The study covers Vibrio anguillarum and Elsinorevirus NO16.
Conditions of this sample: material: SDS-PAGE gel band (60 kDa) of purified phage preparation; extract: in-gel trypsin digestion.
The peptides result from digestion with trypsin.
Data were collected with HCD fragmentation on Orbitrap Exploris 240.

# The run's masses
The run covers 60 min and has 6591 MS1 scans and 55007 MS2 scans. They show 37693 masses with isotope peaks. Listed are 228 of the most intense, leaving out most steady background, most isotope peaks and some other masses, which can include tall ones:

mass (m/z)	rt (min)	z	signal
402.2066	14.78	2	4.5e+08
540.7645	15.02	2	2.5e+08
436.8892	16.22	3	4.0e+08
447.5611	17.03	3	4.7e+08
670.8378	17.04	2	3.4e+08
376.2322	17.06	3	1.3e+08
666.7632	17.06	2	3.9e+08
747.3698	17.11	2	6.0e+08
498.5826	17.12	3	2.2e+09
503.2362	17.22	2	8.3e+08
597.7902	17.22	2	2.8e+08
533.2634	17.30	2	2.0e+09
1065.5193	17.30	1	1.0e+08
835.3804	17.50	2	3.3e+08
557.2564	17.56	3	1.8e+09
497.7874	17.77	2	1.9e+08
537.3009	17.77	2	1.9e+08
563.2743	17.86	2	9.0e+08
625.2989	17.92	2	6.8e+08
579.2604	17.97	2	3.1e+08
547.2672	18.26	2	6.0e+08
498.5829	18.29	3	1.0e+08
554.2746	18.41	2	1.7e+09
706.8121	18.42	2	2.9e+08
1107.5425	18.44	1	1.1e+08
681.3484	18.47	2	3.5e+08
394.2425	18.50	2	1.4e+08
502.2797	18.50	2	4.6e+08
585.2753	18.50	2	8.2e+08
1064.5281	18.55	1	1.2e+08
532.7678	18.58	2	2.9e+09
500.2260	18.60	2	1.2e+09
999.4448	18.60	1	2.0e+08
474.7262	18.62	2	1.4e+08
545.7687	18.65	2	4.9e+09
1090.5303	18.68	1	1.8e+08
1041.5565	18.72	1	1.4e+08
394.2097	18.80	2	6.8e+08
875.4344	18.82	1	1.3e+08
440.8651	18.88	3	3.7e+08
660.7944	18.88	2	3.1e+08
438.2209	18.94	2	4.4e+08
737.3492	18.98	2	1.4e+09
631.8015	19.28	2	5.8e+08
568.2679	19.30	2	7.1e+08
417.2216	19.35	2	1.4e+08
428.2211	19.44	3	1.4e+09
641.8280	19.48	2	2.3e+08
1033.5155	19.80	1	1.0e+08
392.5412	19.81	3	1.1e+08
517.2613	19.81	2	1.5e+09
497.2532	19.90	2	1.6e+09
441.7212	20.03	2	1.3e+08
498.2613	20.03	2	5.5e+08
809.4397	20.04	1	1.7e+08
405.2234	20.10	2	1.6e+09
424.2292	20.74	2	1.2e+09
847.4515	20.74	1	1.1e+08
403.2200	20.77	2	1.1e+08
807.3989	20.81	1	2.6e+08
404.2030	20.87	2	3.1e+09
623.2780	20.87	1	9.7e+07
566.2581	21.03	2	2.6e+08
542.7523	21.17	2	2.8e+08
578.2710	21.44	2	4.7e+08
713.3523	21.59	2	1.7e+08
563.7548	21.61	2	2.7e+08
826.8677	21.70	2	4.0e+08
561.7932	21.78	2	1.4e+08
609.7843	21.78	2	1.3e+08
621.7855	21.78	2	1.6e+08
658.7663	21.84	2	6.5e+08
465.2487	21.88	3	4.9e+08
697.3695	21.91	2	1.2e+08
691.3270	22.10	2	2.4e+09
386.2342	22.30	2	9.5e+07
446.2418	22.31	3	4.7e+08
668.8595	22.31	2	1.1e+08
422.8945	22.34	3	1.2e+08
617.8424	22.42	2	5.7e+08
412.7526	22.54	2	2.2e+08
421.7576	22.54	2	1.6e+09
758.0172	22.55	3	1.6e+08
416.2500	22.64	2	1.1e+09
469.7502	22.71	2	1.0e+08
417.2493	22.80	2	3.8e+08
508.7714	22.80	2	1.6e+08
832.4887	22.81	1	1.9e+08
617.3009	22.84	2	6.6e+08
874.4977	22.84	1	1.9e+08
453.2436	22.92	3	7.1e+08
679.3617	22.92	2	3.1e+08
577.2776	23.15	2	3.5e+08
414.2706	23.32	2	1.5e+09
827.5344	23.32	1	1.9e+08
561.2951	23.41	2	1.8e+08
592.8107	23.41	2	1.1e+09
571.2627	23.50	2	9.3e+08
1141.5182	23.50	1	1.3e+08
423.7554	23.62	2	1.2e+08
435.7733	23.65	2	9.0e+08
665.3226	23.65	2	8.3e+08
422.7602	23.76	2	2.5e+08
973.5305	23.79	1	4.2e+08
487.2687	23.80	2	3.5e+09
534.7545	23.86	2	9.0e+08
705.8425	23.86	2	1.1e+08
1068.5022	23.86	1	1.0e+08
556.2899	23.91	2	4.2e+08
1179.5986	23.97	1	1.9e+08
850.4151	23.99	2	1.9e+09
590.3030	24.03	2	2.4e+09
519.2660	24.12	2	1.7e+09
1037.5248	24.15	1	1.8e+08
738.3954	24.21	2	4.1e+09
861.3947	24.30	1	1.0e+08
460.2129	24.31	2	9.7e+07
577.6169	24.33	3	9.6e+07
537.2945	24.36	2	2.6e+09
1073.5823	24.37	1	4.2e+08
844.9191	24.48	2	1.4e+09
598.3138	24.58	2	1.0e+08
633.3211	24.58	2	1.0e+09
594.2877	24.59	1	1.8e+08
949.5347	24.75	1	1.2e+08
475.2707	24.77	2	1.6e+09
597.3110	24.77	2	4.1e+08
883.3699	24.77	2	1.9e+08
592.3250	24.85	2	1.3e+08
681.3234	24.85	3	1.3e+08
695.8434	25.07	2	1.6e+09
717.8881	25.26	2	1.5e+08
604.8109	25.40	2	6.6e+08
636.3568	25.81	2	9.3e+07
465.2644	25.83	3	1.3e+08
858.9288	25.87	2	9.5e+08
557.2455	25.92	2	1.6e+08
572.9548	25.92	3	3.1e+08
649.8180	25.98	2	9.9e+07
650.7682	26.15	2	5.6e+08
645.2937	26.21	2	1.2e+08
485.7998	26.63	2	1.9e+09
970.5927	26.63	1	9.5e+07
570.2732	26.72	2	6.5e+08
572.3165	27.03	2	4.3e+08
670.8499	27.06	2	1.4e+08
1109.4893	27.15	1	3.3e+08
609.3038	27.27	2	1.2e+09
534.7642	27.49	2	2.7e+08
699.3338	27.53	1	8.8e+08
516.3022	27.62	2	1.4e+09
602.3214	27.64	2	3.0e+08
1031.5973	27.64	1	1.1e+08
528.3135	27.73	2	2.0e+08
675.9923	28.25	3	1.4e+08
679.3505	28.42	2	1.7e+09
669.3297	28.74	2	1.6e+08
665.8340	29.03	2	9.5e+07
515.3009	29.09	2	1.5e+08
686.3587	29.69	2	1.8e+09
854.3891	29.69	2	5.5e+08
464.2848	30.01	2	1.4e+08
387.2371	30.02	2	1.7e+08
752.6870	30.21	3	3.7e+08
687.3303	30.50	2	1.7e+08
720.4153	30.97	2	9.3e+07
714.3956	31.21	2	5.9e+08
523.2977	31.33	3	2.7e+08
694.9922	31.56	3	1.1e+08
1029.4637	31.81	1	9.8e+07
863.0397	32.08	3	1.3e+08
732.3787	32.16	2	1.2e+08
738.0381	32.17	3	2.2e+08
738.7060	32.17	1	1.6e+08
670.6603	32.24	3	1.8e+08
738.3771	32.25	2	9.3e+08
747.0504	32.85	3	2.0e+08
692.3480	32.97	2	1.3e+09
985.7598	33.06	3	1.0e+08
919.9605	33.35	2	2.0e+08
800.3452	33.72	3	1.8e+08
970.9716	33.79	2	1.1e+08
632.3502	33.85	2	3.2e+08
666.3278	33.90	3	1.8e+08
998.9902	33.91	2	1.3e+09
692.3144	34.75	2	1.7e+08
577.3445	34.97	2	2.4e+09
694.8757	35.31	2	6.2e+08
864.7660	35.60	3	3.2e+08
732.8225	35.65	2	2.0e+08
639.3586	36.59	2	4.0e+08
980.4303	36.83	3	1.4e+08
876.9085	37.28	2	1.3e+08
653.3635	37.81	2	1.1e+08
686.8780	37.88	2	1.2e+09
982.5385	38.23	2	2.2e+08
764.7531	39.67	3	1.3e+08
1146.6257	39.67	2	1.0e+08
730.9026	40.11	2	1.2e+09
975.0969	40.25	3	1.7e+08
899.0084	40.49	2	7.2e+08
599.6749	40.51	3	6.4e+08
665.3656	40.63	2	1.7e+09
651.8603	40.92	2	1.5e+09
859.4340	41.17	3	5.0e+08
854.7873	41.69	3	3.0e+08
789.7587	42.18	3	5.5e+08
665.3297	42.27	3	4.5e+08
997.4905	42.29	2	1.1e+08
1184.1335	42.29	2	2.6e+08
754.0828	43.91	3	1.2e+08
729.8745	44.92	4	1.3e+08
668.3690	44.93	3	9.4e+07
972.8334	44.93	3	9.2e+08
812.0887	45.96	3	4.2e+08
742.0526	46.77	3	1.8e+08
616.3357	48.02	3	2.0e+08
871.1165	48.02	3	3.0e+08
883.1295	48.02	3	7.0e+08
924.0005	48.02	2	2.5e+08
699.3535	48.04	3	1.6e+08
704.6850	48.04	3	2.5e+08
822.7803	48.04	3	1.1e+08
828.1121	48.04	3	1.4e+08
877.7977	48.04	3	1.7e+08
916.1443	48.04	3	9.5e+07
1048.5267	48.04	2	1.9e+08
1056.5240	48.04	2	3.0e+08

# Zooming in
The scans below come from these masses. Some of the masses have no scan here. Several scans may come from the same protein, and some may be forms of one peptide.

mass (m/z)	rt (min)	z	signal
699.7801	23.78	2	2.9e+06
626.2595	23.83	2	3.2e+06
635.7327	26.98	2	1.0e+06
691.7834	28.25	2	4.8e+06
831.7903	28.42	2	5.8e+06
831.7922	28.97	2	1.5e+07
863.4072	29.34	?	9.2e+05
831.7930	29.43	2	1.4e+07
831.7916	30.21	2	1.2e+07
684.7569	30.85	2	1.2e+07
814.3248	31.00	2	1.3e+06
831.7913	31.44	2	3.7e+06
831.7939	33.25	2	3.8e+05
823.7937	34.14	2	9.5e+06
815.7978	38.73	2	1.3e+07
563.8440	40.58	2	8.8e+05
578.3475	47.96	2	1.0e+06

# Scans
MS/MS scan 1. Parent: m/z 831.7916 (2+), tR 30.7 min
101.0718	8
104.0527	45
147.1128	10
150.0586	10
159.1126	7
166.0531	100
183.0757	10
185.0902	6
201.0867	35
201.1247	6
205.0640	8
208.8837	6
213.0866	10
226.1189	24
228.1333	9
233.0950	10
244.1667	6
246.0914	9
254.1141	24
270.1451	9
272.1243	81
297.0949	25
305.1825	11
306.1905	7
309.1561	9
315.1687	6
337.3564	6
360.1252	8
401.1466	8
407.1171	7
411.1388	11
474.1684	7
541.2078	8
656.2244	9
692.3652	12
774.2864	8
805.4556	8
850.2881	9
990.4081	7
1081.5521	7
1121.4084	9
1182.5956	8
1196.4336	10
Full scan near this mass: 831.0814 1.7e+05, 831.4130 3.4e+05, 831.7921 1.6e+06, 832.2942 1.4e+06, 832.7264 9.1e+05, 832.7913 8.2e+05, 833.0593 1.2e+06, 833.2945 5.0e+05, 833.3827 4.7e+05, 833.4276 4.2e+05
Peak assignments:
m/z 104.0527: Imm-M
m/z 166.0531: y1
m/z 183.0757: b2-H2O
m/z 201.0867: b2
m/z 205.0640: int M[+15.9949]G
m/z 213.0866: int PD
m/z 233.0950: y2-CH4SO
m/z 246.0914: int GGM
m/z 254.1141: b3-H2O
m/z 272.1243: b3
m/z 297.0949: y2
m/z 360.1252: int PDM[+15.9949]
m/z 411.1388: y4
m/z 474.1684: int PDM[+15.9949]GG
m/z 656.2244: y7
m/z 1121.4084: b12
Proposed sequence: EAAMPDM[+15.9949]GGMGGMGGMM[+15.9949] (less likely); or EAAMPDMGGM[+15.9949]GGMGGMM[+15.9949] (less likely); or EAAM[+15.9949]PDMGGMGGMGGMM[+15.9949] (less likely); or EAAMPDM[+15.9949]GGMGGMGGM[+15.9949]M (less likely)
The doubt is over which residue is modified.
Source protein: Chaperonin GroEL (groL, A0ABD4KMS5), if the peptide is right

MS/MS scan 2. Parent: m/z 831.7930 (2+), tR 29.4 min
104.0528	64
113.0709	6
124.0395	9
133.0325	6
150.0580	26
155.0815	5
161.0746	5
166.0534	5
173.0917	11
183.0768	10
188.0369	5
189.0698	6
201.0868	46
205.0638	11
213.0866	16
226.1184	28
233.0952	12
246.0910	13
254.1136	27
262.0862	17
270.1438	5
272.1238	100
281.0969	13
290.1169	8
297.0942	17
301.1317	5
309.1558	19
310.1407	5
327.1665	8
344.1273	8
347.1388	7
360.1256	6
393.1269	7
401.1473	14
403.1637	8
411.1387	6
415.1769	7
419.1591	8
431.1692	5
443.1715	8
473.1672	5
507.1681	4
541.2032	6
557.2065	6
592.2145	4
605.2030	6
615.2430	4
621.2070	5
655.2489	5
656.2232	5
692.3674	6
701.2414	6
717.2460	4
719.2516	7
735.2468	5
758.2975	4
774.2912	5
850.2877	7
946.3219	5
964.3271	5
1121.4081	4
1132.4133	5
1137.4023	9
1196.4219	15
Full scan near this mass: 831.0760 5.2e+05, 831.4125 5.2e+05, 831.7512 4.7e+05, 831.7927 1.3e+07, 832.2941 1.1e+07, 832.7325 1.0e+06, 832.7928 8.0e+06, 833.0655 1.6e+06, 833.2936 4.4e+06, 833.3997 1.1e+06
Peak assignments:
m/z 104.0528: Imm-M
m/z 150.0580: y1
m/z 161.0746: int GM-CO
m/z 173.0917: a2
m/z 183.0768: b2-H2O
m/z 189.0698: int GM
m/z 201.0868: b2
m/z 205.0638: int M[+15.9949]G
m/z 213.0866: int PD
m/z 233.0952: y2-CH4SO
m/z 246.0910: int GGM
m/z 254.1136: b3-H2O
m/z 262.0862: int M[+15.9949]GG
m/z 272.1238: b3
m/z 290.1169: y3-CH4SO
m/z 297.0942: y2
m/z 344.1273: int MPD
m/z 347.1388: y4-CH4SO
m/z 393.1269: y4-H2O
m/z 403.1637: b4
m/z 411.1387: y4
m/z 605.2030: int PDM[+15.9949]GGM
m/z 615.2430: b6
m/z 656.2232: y7
m/z 1121.4081: b12
m/z 1196.4219: y13-CH4SO
Proposed sequence: EAAMPDM[+15.9949]GGMGGMGGM[+15.9949]M (less likely); or EAAMPDMGGM[+15.9949]GGMGGM[+15.9949]M (less likely); or EAAM[+15.9949]PDMGGMGGMGGM[+15.9949]M (less likely); or EAAMPDMGGM[+15.9949]GGMGGMM[+15.9949] (less likely)
The doubt is over which residue is modified.
Source protein: Chaperonin GroEL (groL, A0ABD4KMS5), if the peptide is right

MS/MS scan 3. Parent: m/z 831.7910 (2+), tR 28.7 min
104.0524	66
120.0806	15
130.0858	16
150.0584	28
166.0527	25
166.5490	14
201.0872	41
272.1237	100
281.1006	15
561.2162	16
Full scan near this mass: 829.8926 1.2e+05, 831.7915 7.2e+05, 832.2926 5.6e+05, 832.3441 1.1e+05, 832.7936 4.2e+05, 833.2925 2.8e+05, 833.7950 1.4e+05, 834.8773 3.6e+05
Peak assignments:
m/z 104.0524: Imm-M
m/z 150.0584: y1
m/z 201.0872: b2
m/z 272.1237: b3
m/z 281.1006: y2
Proposed sequence: EAAMPDM[+15.9949]GGMGGM[+15.9949]GGMM (less likely); or EAAMPDM[+15.9949]GGM[+15.9949]GGMGGMM (less likely); or EAAMPDMGGM[+15.9949]GGM[+15.9949]GGMM (less likely)
The doubt is over which residue is modified.
Source protein: Chaperonin GroEL (groL, A0ABD4KMS5), if the peptide is right

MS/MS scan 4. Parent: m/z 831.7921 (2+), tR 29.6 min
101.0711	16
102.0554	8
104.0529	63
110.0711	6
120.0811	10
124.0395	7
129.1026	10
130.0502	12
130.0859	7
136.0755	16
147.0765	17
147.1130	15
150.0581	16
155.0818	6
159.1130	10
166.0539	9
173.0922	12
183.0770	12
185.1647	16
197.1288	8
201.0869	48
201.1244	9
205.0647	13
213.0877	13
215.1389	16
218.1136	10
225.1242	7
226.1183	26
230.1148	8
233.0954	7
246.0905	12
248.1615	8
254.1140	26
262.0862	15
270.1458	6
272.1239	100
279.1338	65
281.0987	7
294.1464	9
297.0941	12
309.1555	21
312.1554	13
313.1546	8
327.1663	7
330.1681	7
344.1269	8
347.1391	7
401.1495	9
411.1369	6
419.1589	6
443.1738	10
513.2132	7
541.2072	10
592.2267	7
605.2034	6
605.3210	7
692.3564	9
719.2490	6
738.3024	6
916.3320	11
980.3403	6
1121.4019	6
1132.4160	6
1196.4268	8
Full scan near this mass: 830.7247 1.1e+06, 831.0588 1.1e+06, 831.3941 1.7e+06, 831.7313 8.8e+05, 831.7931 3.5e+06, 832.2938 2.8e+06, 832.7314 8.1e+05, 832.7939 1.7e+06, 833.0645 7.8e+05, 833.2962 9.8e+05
Peak assignments:
m/z 102.0554: a1
m/z 104.0529: Imm-M
m/z 150.0581: y1
m/z 173.0922: a2
m/z 183.0770: b2-H2O
m/z 201.0869: b2
m/z 233.0954: y2-CH4SO
m/z 246.0905: int MGG
m/z 254.1140: b3-H2O
m/z 262.0862: int GGM[+15.9949]
m/z 272.1239: b3
m/z 297.0941: y2
m/z 344.1269: int PDM
m/z 347.1391: y4-CH4SO
m/z 401.1495: b4-H2O
m/z 411.1369: y4
m/z 419.1589: b4
m/z 1121.4019: b12
Proposed sequence: EAAM[+15.9949]PDMGGMGGMGGM[+15.9949]M (more likely than not); or EAAM[+15.9949]PDMGGMGGMGGMM[+15.9949] (less likely)
The doubt is over which residue is modified.
Source protein: Chaperonin GroEL (groL, A0ABD4KMS5), if the peptide is right

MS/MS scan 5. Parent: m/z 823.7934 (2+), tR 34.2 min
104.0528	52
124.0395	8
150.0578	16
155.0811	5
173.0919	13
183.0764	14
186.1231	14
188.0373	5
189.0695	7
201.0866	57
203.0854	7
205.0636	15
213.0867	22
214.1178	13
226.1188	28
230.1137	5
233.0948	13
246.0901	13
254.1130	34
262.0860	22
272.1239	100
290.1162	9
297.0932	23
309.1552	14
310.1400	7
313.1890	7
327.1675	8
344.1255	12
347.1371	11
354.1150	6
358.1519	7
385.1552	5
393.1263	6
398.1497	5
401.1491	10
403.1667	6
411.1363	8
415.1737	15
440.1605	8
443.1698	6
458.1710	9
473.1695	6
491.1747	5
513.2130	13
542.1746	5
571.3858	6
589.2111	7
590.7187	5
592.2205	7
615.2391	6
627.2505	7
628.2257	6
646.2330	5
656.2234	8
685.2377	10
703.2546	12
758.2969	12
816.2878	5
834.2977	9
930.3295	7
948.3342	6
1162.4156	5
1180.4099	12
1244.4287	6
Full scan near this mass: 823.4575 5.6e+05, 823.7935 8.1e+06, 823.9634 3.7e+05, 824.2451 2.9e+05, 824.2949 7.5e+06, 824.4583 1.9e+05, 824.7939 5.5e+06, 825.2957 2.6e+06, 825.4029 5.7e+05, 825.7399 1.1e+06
Peak assignments:
m/z 104.0528: Imm-M
m/z 150.0578: y1
m/z 173.0919: a2
m/z 183.0764: b2-H2O
m/z 189.0695: int MG
m/z 201.0866: b2
m/z 203.0854: int AM
m/z 205.0636: int GM[+15.9949]
m/z 213.0867: int PD
m/z 233.0948: y2-CH4SO
m/z 246.0901: int MGG
m/z 254.1130: b3-H2O
m/z 262.0860: int GGM[+15.9949]
m/z 272.1239: b3
m/z 290.1162: y3-CH4SO
m/z 297.0932: y2
m/z 344.1255: int MPD
m/z 347.1371: y4-CH4SO
m/z 354.1150: y3
m/z 385.1552: b4-H2O
m/z 393.1263: y4-H2O
m/z 401.1491: int PDMG
m/z 403.1667: b4
m/z 411.1363: y4
m/z 458.1710: int PDMGG
m/z 542.1746: y5
m/z 589.2111: int PDMGGM
m/z 592.2205: y7-CH4SO
m/z 615.2391: b6
m/z 656.2234: y7
m/z 1244.4287: y13
Proposed sequence: EAAMPDMGGMGGMGGM[+15.9949]M (highly likely); or EAAMPDMGGMGGMGGMM[+15.9949] (less likely)
The doubt is over which residue is modified.
Source protein: Chaperonin GroEL (groL, A0ABD4KMS5)

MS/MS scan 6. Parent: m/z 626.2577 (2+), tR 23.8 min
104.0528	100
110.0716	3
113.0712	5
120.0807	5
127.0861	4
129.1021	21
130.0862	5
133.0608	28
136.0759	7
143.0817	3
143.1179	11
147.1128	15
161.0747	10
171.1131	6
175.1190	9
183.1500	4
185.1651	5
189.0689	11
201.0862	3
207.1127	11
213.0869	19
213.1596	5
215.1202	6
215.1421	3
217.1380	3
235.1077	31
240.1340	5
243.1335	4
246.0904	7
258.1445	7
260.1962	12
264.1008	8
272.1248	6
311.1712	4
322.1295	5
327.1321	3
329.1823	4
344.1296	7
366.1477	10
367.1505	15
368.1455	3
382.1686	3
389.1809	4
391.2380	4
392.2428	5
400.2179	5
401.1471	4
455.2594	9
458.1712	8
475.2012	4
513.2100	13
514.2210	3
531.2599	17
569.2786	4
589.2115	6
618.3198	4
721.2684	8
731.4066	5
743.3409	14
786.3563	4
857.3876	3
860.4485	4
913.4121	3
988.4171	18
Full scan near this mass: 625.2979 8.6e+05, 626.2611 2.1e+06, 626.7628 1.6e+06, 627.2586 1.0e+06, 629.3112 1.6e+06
Peak assignments:
m/z 104.0528: Imm-M
m/z 133.0608: y2
m/z 240.1340: b2-H2O
m/z 246.0904: y3-H2O
m/z 258.1445: b2
m/z 264.1008: y3
m/z 272.1248: int EAA
m/z 311.1712: b3-H2O
m/z 329.1823: b3
m/z 344.1296: int MPD
m/z 400.2179: b4
m/z 401.1471: int PDMG
m/z 458.1712: int PDMGG
m/z 531.2599: b5
m/z 589.2115: int PDMGGM
m/z 721.2684: y8
m/z 743.3409: b7
m/z 988.4171: b10
Proposed sequence: KEAAMPDMGGMGG (highly likely)
Source protein: Chaperonin GroEL (groL, A0ABD4KMS5)

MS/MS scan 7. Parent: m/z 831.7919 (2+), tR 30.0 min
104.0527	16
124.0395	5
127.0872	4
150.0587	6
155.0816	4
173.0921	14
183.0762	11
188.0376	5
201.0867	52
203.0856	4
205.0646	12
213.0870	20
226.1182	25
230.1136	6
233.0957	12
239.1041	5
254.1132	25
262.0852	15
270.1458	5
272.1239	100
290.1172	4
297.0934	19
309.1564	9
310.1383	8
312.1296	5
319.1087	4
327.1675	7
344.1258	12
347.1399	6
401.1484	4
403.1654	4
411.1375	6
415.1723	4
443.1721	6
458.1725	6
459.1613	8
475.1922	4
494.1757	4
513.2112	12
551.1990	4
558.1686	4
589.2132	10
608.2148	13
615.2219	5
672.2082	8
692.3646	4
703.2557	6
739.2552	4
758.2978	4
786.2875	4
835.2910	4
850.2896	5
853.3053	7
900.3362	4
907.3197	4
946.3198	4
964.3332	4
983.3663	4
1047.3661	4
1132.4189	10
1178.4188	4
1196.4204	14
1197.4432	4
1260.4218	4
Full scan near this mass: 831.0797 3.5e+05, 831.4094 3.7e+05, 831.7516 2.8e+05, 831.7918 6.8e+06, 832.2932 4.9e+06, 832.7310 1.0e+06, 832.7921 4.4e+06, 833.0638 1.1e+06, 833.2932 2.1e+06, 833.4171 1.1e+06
Against scan 5, the neutral mass is about 16.00 Da heavier. Recurring here: scan 5's b2, b3, b4, y1, y2 and y4. Shifted by that mass: that scan's y5 to 558.1686, y7 to 672.2082, y13 to 1260.4218.
Peak assignments:
m/z 104.0527: Imm-M
m/z 150.0587: y1
m/z 173.0921: a2
m/z 183.0762: b2-H2O
m/z 201.0867: b2
m/z 203.0856: int AM
m/z 205.0646: int GM[+15.9949]
m/z 213.0870: int PD
m/z 233.0957: y2-CH4SO
m/z 254.1132: b3-H2O
m/z 262.0852: int GGM[+15.9949]
m/z 272.1239: b3
m/z 290.1172: y3-CH4SO
m/z 297.0934: y2
m/z 319.1087: int GGM[+15.9949]G
m/z 344.1258: int MPD
m/z 347.1399: y4-CH4SO
m/z 401.1484: int PDMG
m/z 403.1654: b4
m/z 411.1375: y4
m/z 458.1725: int PDMGG
m/z 494.1757: y5-CH4SO
m/z 551.1990: y6-CH4SO
m/z 558.1686: y5
m/z 589.2132: int PDMGGM
m/z 608.2148: y7-CH4SO
m/z 672.2082: y7
m/z 739.2552: y8-CH4SO
m/z 853.3053: y10-CH4SO
m/z 1196.4204: y13-CH4SO
m/z 1260.4218: y13
Proposed sequence: EAAMPDMGGMGGM[+15.9949]GGM[+15.9949]M (highly likely); or EAAMPDMGGMGGM[+15.9949]GGMM[+15.9949] (less likely)
The doubt is over which residue is modified.
Source protein: Chaperonin GroEL (groL, A0ABD4KMS5)

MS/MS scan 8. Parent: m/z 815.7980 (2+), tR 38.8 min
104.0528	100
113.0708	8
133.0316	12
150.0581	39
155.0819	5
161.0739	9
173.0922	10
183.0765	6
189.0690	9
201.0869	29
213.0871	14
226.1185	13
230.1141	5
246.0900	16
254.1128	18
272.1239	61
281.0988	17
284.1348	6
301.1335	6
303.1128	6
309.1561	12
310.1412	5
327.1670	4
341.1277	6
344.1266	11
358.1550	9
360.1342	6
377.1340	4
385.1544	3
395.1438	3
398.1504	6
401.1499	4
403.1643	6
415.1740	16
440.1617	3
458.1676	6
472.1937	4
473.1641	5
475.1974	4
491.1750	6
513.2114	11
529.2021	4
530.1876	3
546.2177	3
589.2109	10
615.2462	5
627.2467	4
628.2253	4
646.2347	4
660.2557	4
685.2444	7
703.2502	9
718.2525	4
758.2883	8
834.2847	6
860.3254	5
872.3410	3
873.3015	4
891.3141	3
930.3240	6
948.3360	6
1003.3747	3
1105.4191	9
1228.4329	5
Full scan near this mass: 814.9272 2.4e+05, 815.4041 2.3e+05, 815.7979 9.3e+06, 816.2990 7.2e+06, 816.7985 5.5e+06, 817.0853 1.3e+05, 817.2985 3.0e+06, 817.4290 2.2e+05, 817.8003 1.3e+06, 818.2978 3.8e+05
Against scan 5, the neutral mass is about 15.99 Da lighter. The peaks in common include that scan's b2, b3, b4, b6 and y1. Shifted by that mass: scan 5's y2 to 281.0988, y4 to 395.1438, y13 to 1228.4329.
Peak assignments:
m/z 104.0528: Imm-M
m/z 150.0581: y1
m/z 161.0739: int MG-CO
m/z 173.0922: a2
m/z 183.0765: b2-H2O
m/z 189.0690: int MG
m/z 201.0869: b2
m/z 213.0871: int PD
m/z 246.0900: int MGG
m/z 254.1128: b3-H2O
m/z 272.1239: b3
m/z 281.0988: y2
m/z 303.1128: int GGMG
m/z 344.1266: int MPD
m/z 377.1340: y4-H2O
m/z 385.1544: b4-H2O
m/z 395.1438: y4
m/z 401.1499: int PDMG
m/z 403.1643: b4
m/z 458.1676: int PDMGG
m/z 589.2109: int PDMGGM
m/z 615.2462: b6
m/z 860.3254: b9
m/z 1105.4191: b12
m/z 1228.4329: y13
Proposed sequence: EAAMPDMGGMGGMGGMM (almost certain)
Source protein: Chaperonin GroEL (groL, A0ABD4KMS5)

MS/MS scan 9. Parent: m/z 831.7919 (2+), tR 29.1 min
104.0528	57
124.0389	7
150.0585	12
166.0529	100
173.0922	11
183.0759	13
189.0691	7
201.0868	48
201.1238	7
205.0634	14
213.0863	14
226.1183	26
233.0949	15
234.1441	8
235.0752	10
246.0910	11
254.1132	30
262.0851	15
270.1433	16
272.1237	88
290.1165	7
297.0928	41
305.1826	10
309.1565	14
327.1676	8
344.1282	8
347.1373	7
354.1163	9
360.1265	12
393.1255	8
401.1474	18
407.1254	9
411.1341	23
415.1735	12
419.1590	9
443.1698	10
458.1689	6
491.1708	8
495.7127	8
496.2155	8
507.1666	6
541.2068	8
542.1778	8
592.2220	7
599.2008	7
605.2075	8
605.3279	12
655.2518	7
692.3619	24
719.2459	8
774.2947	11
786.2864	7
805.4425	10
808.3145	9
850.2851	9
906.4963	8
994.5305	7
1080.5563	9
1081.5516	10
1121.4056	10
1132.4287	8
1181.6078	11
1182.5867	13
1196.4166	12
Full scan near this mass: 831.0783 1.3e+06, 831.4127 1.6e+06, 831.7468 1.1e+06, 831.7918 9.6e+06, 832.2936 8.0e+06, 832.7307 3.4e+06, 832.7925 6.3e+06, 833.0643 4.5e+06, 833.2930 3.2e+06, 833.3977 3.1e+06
Same precursor as scan 7. A modification may sit on another residue here, which would move the fragments between the two sites. Shared peaks include scan 7's b2, b3, y2 and y4.
Peak assignments:
m/z 104.0528: Imm-M
m/z 166.0529: y1
m/z 173.0922: a2
m/z 183.0759: b2-H2O
m/z 189.0691: int MG
m/z 201.0868: b2
m/z 213.0863: int PD
m/z 233.0949: y2-CH4SO
m/z 246.0910: int MGG
m/z 254.1132: b3-H2O
m/z 272.1237: b3
m/z 290.1165: y3-CH4SO
m/z 297.0928: y2
m/z 344.1282: int PDM
m/z 347.1373: y4-CH4SO
m/z 354.1163: y3
m/z 393.1255: y4-H2O
m/z 401.1474: b4-H2O
m/z 411.1341: y4
m/z 419.1590: b4
m/z 458.1689: int PDMGG
m/z 542.1778: y5
m/z 592.2220: y7-CH4SO
m/z 599.2008: y6
m/z 1121.4056: b12
Proposed sequence: EAAM[+15.9949]PDMGGMGGMGGMM[+15.9949] (more likely than not); or EAAM[+15.9949]PDMGGMGGMGGM[+15.9949]M (less likely)
The doubt is over which residue is modified.
Source protein: Chaperonin GroEL (groL, A0ABD4KMS5)

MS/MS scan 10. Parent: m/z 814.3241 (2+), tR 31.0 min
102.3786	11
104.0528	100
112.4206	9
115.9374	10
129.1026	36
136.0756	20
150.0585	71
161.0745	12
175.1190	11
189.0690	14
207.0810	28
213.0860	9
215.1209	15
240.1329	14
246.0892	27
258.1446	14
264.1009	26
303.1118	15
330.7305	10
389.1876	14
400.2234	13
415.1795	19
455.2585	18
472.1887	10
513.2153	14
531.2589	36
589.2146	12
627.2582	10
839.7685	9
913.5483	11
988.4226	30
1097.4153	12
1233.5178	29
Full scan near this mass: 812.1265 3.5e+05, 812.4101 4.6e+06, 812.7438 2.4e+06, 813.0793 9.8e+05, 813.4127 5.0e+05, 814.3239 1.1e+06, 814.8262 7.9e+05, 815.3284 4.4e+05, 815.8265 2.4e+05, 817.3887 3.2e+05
Compared with scan 6, the neutral mass is about 376.13 Da heavier. Shared peaks include scan 6's b2, b4, b5 and b10.
Peak assignments:
m/z 104.0528: Imm-M
m/z 150.0585: y1
m/z 189.0690: y2-H2O
m/z 207.0810: y2
m/z 213.0860: int PD
m/z 240.1329: b2-H2O
m/z 246.0892: y3-H2O
m/z 258.1446: b2
m/z 264.1009: y3
m/z 303.1118: int GGMG
m/z 400.2234: b4
m/z 531.2589: b5
m/z 589.2146: int PDMGGM
m/z 988.4226: b10
m/z 1233.5178: b13
Proposed sequence: KEAAMPDMGGMGGMGGM (almost certain)
Source protein: Chaperonin GroEL (groL, A0ABD4KMS5)

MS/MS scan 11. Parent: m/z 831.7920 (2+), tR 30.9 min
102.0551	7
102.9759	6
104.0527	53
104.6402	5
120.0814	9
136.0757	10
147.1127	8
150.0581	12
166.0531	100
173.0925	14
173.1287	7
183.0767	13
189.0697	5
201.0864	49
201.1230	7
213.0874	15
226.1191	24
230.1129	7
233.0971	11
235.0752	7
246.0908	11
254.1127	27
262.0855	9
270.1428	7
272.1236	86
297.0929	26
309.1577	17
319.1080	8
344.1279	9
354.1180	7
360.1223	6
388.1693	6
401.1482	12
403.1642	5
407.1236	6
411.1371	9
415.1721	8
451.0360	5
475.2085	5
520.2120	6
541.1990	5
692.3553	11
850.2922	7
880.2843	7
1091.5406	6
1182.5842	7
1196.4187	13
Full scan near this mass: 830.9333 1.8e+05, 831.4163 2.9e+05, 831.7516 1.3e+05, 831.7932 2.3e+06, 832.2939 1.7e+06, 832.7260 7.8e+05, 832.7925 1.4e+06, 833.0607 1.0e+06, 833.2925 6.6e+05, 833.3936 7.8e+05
Peak assignments:
m/z 102.0551: a1
m/z 104.0527: Imm-M
m/z 166.0531: y1
m/z 173.0925: a2
m/z 183.0767: b2-H2O
m/z 189.0697: int MG
m/z 201.0864: b2
m/z 213.0874: int PD
m/z 233.0971: y2-CH4SO
m/z 246.0908: int MGG
m/z 254.1127: b3-H2O
m/z 262.0855: int GGM[+15.9949]
m/z 272.1236: b3
m/z 297.0929: y2
m/z 319.1080: int GGM[+15.9949]G
m/z 344.1279: int MPD
m/z 354.1180: y3
m/z 401.1482: int PDMG
m/z 403.1642: b4
m/z 411.1371: y4
m/z 1196.4187: y13-CH4SO
Proposed sequence: EAAMPDMGGM[+15.9949]GGMGGMM[+15.9949] (less likely); or EAAMPDM[+15.9949]GGMGGMGGMM[+15.9949] (less likely); or EAAMPDMGGMGGM[+15.9949]GGMM[+15.9949] (less likely); or EAAM[+15.9949]PDMGGMGGMGGMM[+15.9949] (less likely)
The doubt is over which residue is modified.
Source protein: Chaperonin GroEL (groL, A0ABD4KMS5), if the peptide is right

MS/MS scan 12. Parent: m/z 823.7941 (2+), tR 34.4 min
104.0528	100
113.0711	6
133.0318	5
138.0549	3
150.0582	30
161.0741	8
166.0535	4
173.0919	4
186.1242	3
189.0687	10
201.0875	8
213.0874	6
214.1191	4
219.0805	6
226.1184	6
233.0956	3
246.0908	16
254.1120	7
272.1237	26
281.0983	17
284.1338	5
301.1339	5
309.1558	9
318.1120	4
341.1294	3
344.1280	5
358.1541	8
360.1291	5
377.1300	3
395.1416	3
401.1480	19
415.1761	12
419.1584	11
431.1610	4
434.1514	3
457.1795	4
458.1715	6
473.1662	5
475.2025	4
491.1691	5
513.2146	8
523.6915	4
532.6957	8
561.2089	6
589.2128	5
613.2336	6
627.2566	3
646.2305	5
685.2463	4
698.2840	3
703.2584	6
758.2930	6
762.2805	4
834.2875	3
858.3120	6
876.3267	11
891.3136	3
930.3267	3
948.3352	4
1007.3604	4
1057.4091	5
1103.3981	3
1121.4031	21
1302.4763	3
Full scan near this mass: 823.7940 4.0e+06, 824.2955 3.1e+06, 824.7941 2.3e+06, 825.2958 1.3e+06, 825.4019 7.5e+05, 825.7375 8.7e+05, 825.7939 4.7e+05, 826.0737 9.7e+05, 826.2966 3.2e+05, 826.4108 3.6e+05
The same precursor as scan 5 and at about the same time. A modification may sit on another residue here, which would move the fragments between the two sites. The peaks in common include scan 5's b2, b3 and y1.
Peak assignments:
m/z 104.0528: Imm-M
m/z 150.0582: y1
m/z 161.0741: int MG-CO
m/z 173.0919: a2
m/z 189.0687: int MG
m/z 201.0875: b2
m/z 213.0874: int PD
m/z 219.0805: int AM[+15.9949]
m/z 246.0908: int MGG
m/z 254.1120: b3-H2O
m/z 272.1237: b3
m/z 281.0983: y2
m/z 344.1280: int PDM
m/z 377.1300: y4-H2O
m/z 395.1416: y4
m/z 401.1480: b4-H2O
m/z 419.1584: b4
m/z 431.1610: int AM[+15.9949]PD
m/z 458.1715: int PDMGG
m/z 589.2128: int PDMGGM
m/z 613.2336: b6-H2O
m/z 698.2840: b7-CH4SO
m/z 762.2805: b7
m/z 858.3120: b9-H2O
m/z 876.3267: b9
m/z 1007.3604: b10
m/z 1057.4091: b12-CH4SO
m/z 1103.3981: b12-H2O
m/z 1121.4031: b12
Proposed sequence: EAAM[+15.9949]PDMGGMGGMGGMM (almost certain)
Source protein: Chaperonin GroEL (groL, A0ABD4KMS5)

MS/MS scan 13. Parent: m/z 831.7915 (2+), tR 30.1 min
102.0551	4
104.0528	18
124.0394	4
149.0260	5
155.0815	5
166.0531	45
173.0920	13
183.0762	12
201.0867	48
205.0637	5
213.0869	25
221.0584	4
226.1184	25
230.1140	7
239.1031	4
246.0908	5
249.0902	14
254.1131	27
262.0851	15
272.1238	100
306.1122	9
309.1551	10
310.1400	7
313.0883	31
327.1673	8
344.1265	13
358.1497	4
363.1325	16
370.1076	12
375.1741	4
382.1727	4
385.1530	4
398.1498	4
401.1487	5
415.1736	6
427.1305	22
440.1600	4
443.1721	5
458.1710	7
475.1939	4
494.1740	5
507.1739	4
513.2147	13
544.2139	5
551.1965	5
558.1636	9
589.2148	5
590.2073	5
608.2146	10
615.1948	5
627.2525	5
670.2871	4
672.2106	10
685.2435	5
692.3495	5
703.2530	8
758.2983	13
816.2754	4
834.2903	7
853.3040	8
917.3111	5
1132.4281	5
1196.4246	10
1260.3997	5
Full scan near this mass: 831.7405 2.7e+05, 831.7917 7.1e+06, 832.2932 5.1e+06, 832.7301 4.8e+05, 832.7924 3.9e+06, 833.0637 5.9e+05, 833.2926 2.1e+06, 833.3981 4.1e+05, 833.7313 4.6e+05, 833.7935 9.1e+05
Same precursor as scan 7 and at about the same time. A modification may sit on another residue here, which would move the fragments between the two sites. Recurring here: that scan's b2, b3, y5, y7 and y13.
Peak assignments:
m/z 102.0551: a1
m/z 104.0528: Imm-M
m/z 166.0531: y1
m/z 173.0920: a2
m/z 183.0762: b2-H2O
m/z 201.0867: b2
m/z 205.0637: int GM[+15.9949]
m/z 213.0869: int PD
m/z 246.0908: int MGG
m/z 249.0902: y2-CH4SO
m/z 254.1131: b3-H2O
m/z 262.0851: int GGM[+15.9949]
m/z 272.1238: b3
m/z 306.1122: y3-CH4SO
m/z 313.0883: y2
m/z 344.1265: int MPD
m/z 363.1325: y4-CH4SO
m/z 370.1076: y3
m/z 385.1530: b4-H2O
m/z 401.1487: int PDMG
m/z 427.1305: y4
m/z 458.1710: int PDMGG
m/z 494.1740: y5-CH4SO
m/z 551.1965: y6-CH4SO
m/z 558.1636: y5
m/z 608.2146: y7-CH4SO
m/z 615.1948: y6
m/z 672.2106: y7
m/z 853.3040: y10-CH4SO
m/z 917.3111: y10
m/z 1196.4246: y13-CH4SO
m/z 1260.3997: y13
Proposed sequence: EAAMPDMGGMGGMGGM[+15.9949]M[+15.9949] (almost certain)
Source protein: Chaperonin GroEL (groL, A0ABD4KMS5)

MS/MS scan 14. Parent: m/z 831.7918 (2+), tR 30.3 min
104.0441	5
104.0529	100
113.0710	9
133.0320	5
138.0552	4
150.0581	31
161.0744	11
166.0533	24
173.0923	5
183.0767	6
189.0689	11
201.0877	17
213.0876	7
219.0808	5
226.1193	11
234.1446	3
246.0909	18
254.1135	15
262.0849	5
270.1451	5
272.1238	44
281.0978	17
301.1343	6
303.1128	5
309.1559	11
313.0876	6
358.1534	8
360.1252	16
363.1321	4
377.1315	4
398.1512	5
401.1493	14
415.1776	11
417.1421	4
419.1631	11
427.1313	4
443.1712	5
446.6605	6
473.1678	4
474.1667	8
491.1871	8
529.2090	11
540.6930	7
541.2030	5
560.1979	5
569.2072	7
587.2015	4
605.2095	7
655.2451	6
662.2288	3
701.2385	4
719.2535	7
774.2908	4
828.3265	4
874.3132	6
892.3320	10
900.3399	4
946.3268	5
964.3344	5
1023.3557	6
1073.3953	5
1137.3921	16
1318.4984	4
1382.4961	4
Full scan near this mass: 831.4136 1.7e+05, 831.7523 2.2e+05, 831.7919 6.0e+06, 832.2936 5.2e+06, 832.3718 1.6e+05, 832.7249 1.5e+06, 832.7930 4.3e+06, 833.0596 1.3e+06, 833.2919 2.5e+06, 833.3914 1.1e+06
The same precursor as scan 7 and at about the same time. A modification may sit on another residue here, which would move the fragments between the two sites. Recurring here: scan 7's b2, b3 and y1.
Peak assignments:
m/z 104.0529: Imm-M
m/z 150.0581: y1
m/z 161.0744: int GM-CO
m/z 173.0923: a2
m/z 183.0767: b2-H2O
m/z 189.0689: int GM
m/z 201.0877: b2
m/z 213.0876: int PD
m/z 219.0808: int AM[+15.9949]
m/z 246.0909: int GGM
m/z 254.1135: b3-H2O
m/z 262.0849: int M[+15.9949]GG
m/z 272.1238: b3
m/z 281.0978: y2
m/z 303.1128: int GGMG
m/z 377.1315: y4-H2O
m/z 401.1493: b4-H2O
m/z 417.1421: int PDM[+15.9949]G
m/z 419.1631: b4
m/z 474.1667: int PDM[+15.9949]GG
m/z 605.2095: int PDM[+15.9949]GGM
m/z 874.3132: b9-H2O
m/z 892.3320: b9
m/z 1023.3557: b10
m/z 1073.3953: b12-CH4SO
m/z 1137.3921: b12
m/z 1382.4961: b15
Proposed sequence: EAAM[+15.9949]PDM[+15.9949]GGMGGMGGMM (highly likely)
Source protein: Chaperonin GroEL (groL, A0ABD4KMS5)

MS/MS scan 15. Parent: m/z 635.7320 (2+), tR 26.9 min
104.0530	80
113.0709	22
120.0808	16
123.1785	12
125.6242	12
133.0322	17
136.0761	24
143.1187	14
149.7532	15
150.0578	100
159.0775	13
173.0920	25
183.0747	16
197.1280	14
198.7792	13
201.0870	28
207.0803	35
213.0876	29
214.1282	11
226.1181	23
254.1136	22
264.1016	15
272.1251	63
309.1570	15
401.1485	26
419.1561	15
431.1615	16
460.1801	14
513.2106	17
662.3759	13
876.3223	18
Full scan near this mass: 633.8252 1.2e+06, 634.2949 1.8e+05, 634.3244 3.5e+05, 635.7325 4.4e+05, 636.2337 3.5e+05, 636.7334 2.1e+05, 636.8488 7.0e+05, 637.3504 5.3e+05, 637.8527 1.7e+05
Compared with scan 5, this peptide measures about 376.12 Da lighter. The peaks in common include that scan's b2, b3 and y1.
Peak assignments:
m/z 104.0530: Imm-M
m/z 150.0578: y1
m/z 173.0920: a2
m/z 183.0747: b2-H2O
m/z 201.0870: b2
m/z 207.0803: y2
m/z 213.0876: int PD
m/z 254.1136: b3-H2O
m/z 264.1016: y3
m/z 272.1251: b3
m/z 401.1485: b4-H2O
m/z 419.1561: b4
m/z 431.1615: int AM[+15.9949]PD
m/z 876.3223: b9
Proposed sequence: EAAM[+15.9949]PDMGGMGGM (almost certain)
Source protein: Chaperonin GroEL (groL, A0ABD4KMS5)

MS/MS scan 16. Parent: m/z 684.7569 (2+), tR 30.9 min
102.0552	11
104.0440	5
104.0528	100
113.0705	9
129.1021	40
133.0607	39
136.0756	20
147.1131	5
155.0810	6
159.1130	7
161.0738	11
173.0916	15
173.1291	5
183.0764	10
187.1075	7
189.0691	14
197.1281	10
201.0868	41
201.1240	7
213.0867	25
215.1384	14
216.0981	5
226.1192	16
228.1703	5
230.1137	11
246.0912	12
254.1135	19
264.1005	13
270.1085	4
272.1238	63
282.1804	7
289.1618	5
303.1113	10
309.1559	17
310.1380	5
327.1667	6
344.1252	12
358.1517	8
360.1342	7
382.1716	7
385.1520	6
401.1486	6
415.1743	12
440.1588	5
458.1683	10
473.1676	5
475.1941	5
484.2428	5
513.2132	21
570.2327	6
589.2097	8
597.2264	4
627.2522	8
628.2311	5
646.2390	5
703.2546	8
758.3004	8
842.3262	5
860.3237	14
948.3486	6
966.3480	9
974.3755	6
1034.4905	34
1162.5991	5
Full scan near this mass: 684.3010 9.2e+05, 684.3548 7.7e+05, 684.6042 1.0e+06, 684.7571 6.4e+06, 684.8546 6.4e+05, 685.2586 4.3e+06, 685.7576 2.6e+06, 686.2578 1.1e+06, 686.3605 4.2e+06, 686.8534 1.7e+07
Relative to scan 8, the neutral mass is about 262.08 Da lighter. The peaks in common include that scan's b2, b3 and b9. Shifted by that mass: scan 8's y4 to 133.0607 (y2 here), y13 to 966.3480 (y11 here).
Peak assignments:
m/z 102.0552: a1
m/z 104.0528: Imm-M
m/z 133.0607: y2
m/z 161.0738: int MG-CO
m/z 173.0916: a2
m/z 183.0764: b2-H2O
m/z 189.0691: int MG
m/z 201.0868: b2
m/z 213.0867: int PD
m/z 246.0912: y3-H2O
m/z 254.1135: b3-H2O
m/z 264.1005: y3
m/z 272.1238: b3
m/z 303.1113: y4-H2O
m/z 344.1252: int MPD
m/z 385.1520: b4-H2O
m/z 401.1486: int PDMG
m/z 458.1683: int PDMGG
m/z 589.2097: int PDMGGM
m/z 860.3237: b9
m/z 966.3480: y11
Proposed sequence: EAAMPDMGGMGGMGG (highly likely)
Source protein: Chaperonin GroEL (groL, A0ABD4KMS5)

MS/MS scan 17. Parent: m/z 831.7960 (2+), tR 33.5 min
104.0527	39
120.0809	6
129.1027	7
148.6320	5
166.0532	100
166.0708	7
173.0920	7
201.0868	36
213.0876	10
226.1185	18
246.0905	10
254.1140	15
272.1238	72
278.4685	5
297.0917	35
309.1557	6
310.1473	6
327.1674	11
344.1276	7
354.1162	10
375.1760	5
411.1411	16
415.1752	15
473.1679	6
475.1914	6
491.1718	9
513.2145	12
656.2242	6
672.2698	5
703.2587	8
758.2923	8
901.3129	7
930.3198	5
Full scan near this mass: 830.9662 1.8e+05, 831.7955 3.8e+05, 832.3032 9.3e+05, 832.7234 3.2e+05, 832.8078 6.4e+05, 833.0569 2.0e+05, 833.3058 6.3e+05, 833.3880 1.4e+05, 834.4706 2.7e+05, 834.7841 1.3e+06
Same precursor as scan 7, but 4 min later. A modification may sit on another residue here, which would move the fragments between the two sites. The peaks in common include scan 7's b2, b3, y2 and y4.
Peak assignments:
m/z 104.0527: Imm-M
m/z 166.0532: y1
m/z 173.0920: a2
m/z 201.0868: b2
m/z 213.0876: int PD
m/z 246.0905: int GGM
m/z 254.1140: b3-H2O
m/z 272.1238: b3
m/z 297.0917: y2
m/z 344.1276: int MPD
m/z 354.1162: y3
m/z 411.1411: y4
m/z 656.2242: y7
m/z 901.3129: y10
Proposed sequence: EAAMPDM[+15.9949]GGMGGMGGMM[+15.9949] (about even); or EAAMPDMGGM[+15.9949]GGMGGMM[+15.9949] (less likely); or EAAM[+15.9949]PDMGGMGGMGGMM[+15.9949] (less likely)
The doubt is over which residue is modified.
Source protein: Chaperonin GroEL (groL, A0ABD4KMS5)

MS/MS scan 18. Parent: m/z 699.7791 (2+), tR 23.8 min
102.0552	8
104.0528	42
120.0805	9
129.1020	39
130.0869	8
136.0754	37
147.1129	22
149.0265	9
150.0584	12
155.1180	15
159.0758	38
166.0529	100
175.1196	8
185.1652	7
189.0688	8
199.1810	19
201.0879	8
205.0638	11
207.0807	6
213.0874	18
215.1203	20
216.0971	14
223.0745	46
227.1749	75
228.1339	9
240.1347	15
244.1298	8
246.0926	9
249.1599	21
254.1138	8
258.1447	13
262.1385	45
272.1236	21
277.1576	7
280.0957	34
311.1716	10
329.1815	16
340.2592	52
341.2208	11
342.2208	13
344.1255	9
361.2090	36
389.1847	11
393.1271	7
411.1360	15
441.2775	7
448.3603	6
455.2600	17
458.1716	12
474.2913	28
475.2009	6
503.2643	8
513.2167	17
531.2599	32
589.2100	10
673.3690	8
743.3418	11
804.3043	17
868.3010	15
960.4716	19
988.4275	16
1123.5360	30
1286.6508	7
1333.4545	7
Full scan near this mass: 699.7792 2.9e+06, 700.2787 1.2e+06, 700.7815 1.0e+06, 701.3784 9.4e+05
Compared with scan 6, this peptide measures about 147.04 Da heavier. Recurring here: scan 6's b2, b3, b5, b7 and b10. Moved by the same mass: scan 6's y2 to 280.0957 (y3 here), y3 to 411.1360 (y4 here), y8 to 868.3010 (y9 here).
Peak assignments:
m/z 102.0552: Imm-E
m/z 104.0528: Imm-M
m/z 159.0758: y2-CH4SO
m/z 166.0529: y1
m/z 205.0638: y2-H2O
m/z 216.0971: y3-CH4SO
m/z 223.0745: y2
m/z 240.1347: b2-H2O
m/z 246.0926: int MGG
m/z 254.1138: int EAA-H2O
m/z 258.1447: b2
m/z 272.1236: int EAA
m/z 280.0957: y3
m/z 311.1716: b3-H2O
m/z 329.1815: b3
m/z 344.1255: int MPD
m/z 393.1271: y4-H2O
m/z 411.1360: y4
m/z 458.1716: int PDMGG
m/z 503.2643: a5
m/z 531.2599: b5
m/z 589.2100: int PDMGGM
m/z 743.3418: b7
m/z 804.3043: y9-CH4SO
m/z 868.3010: y9
m/z 988.4275: b10
Proposed sequence: KEAAMPDMGGMGGM[+15.9949] (almost certain)
Source protein: Chaperonin GroEL (groL, A0ABD4KMS5)

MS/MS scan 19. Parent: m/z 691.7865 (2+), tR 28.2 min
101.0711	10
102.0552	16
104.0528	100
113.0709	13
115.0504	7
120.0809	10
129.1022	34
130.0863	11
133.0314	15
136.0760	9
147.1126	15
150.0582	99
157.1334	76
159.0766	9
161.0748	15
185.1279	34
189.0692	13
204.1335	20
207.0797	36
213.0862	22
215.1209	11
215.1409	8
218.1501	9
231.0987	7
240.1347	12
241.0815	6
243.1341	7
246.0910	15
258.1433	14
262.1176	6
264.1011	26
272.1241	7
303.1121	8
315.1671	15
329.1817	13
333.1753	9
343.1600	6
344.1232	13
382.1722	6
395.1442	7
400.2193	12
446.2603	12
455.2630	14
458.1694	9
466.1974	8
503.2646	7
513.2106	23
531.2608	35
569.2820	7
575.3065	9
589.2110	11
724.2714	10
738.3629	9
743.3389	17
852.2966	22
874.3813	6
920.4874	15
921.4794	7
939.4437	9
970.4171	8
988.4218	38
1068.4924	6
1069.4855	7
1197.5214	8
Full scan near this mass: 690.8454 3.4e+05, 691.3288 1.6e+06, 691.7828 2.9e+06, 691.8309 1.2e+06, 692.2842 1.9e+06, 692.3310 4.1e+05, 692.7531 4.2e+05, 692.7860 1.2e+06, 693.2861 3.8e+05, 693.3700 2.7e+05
Compared with scan 18, this peptide measures about 15.99 Da lighter. The peaks in common include scan 18's b2, b3, b5, b7 and b10. Moved by the same mass: that scan's y4 to 395.1442, y9 to 852.2966.
Peak assignments:
m/z 102.0552: Imm-E
m/z 104.0528: Imm-M
m/z 115.0504: int GG
m/z 150.0582: y1
m/z 189.0692: y2-H2O
m/z 207.0797: y2
m/z 213.0862: int PD
m/z 240.1347: b2-H2O
m/z 246.0910: y3-H2O
m/z 258.1433: b2
m/z 264.1011: y3
m/z 272.1241: int EAA
m/z 303.1121: int GGMG
m/z 329.1817: b3
m/z 395.1442: y4
m/z 400.2193: b4
m/z 458.1694: int PDMGG
m/z 503.2646: a5
m/z 531.2608: b5
m/z 589.2110: int PDMGGM
m/z 743.3389: b7
m/z 852.2966: y9
m/z 874.3813: b8
m/z 970.4171: b10-H2O
m/z 988.4218: b10
Proposed sequence: KEAAMPDMGGMGGM (highly likely)
Source protein: Chaperonin GroEL (groL, A0ABD4KMS5)

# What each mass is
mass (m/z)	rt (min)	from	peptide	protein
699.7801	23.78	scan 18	KEAAMPDMGGMGGM[+15.9949]	groL
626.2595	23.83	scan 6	KEAAMPDMGGMGG	groL
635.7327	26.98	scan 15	EAAM[+15.9949]PDMGGMGGM	groL
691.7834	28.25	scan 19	KEAAMPDMGGMGGM	groL
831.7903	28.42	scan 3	EAAMPDM[+15.9949]GGMGGM[+15.9949]GGMM (only a guess)	groL, if the peptide is right
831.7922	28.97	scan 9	EAAM[+15.9949]PDMGGMGGMGGMM[+15.9949] (site uncertain)	groL
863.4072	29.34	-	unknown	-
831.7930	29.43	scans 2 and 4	EAAM[+15.9949]PDMGGMGGMGGM[+15.9949]M (uncertain)	groL, if the peptide is right
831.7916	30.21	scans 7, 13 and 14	EAAMPDMGGMGGMGGM[+15.9949]M[+15.9949]	groL
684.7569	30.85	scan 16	EAAMPDMGGMGGMGG	groL
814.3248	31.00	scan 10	KEAAMPDMGGMGGMGGM	groL
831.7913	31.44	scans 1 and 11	EAAMPDM[+15.9949]GGMGGMGGMM[+15.9949] (only a guess)	groL, if the peptide is right
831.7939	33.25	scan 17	EAAMPDM[+15.9949]GGMGGMGGMM[+15.9949] (site uncertain)	groL
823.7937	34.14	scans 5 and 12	EAAM[+15.9949]PDMGGMGGMGGMM	groL
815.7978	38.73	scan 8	EAAMPDMGGMGGMGGMM	groL
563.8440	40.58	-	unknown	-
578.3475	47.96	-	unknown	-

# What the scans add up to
- Scans 5, 6, 7, 8, 9, 10, 12, 13, 14, 15, 16, 17, 18 and 19: 6 peptides of Chaperonin GroEL (groL, A0ABD4KMS5). These scans cover residues 527-544 of its 544 residues. Scans 1, 2, 3, 4 and 11 may belong here too.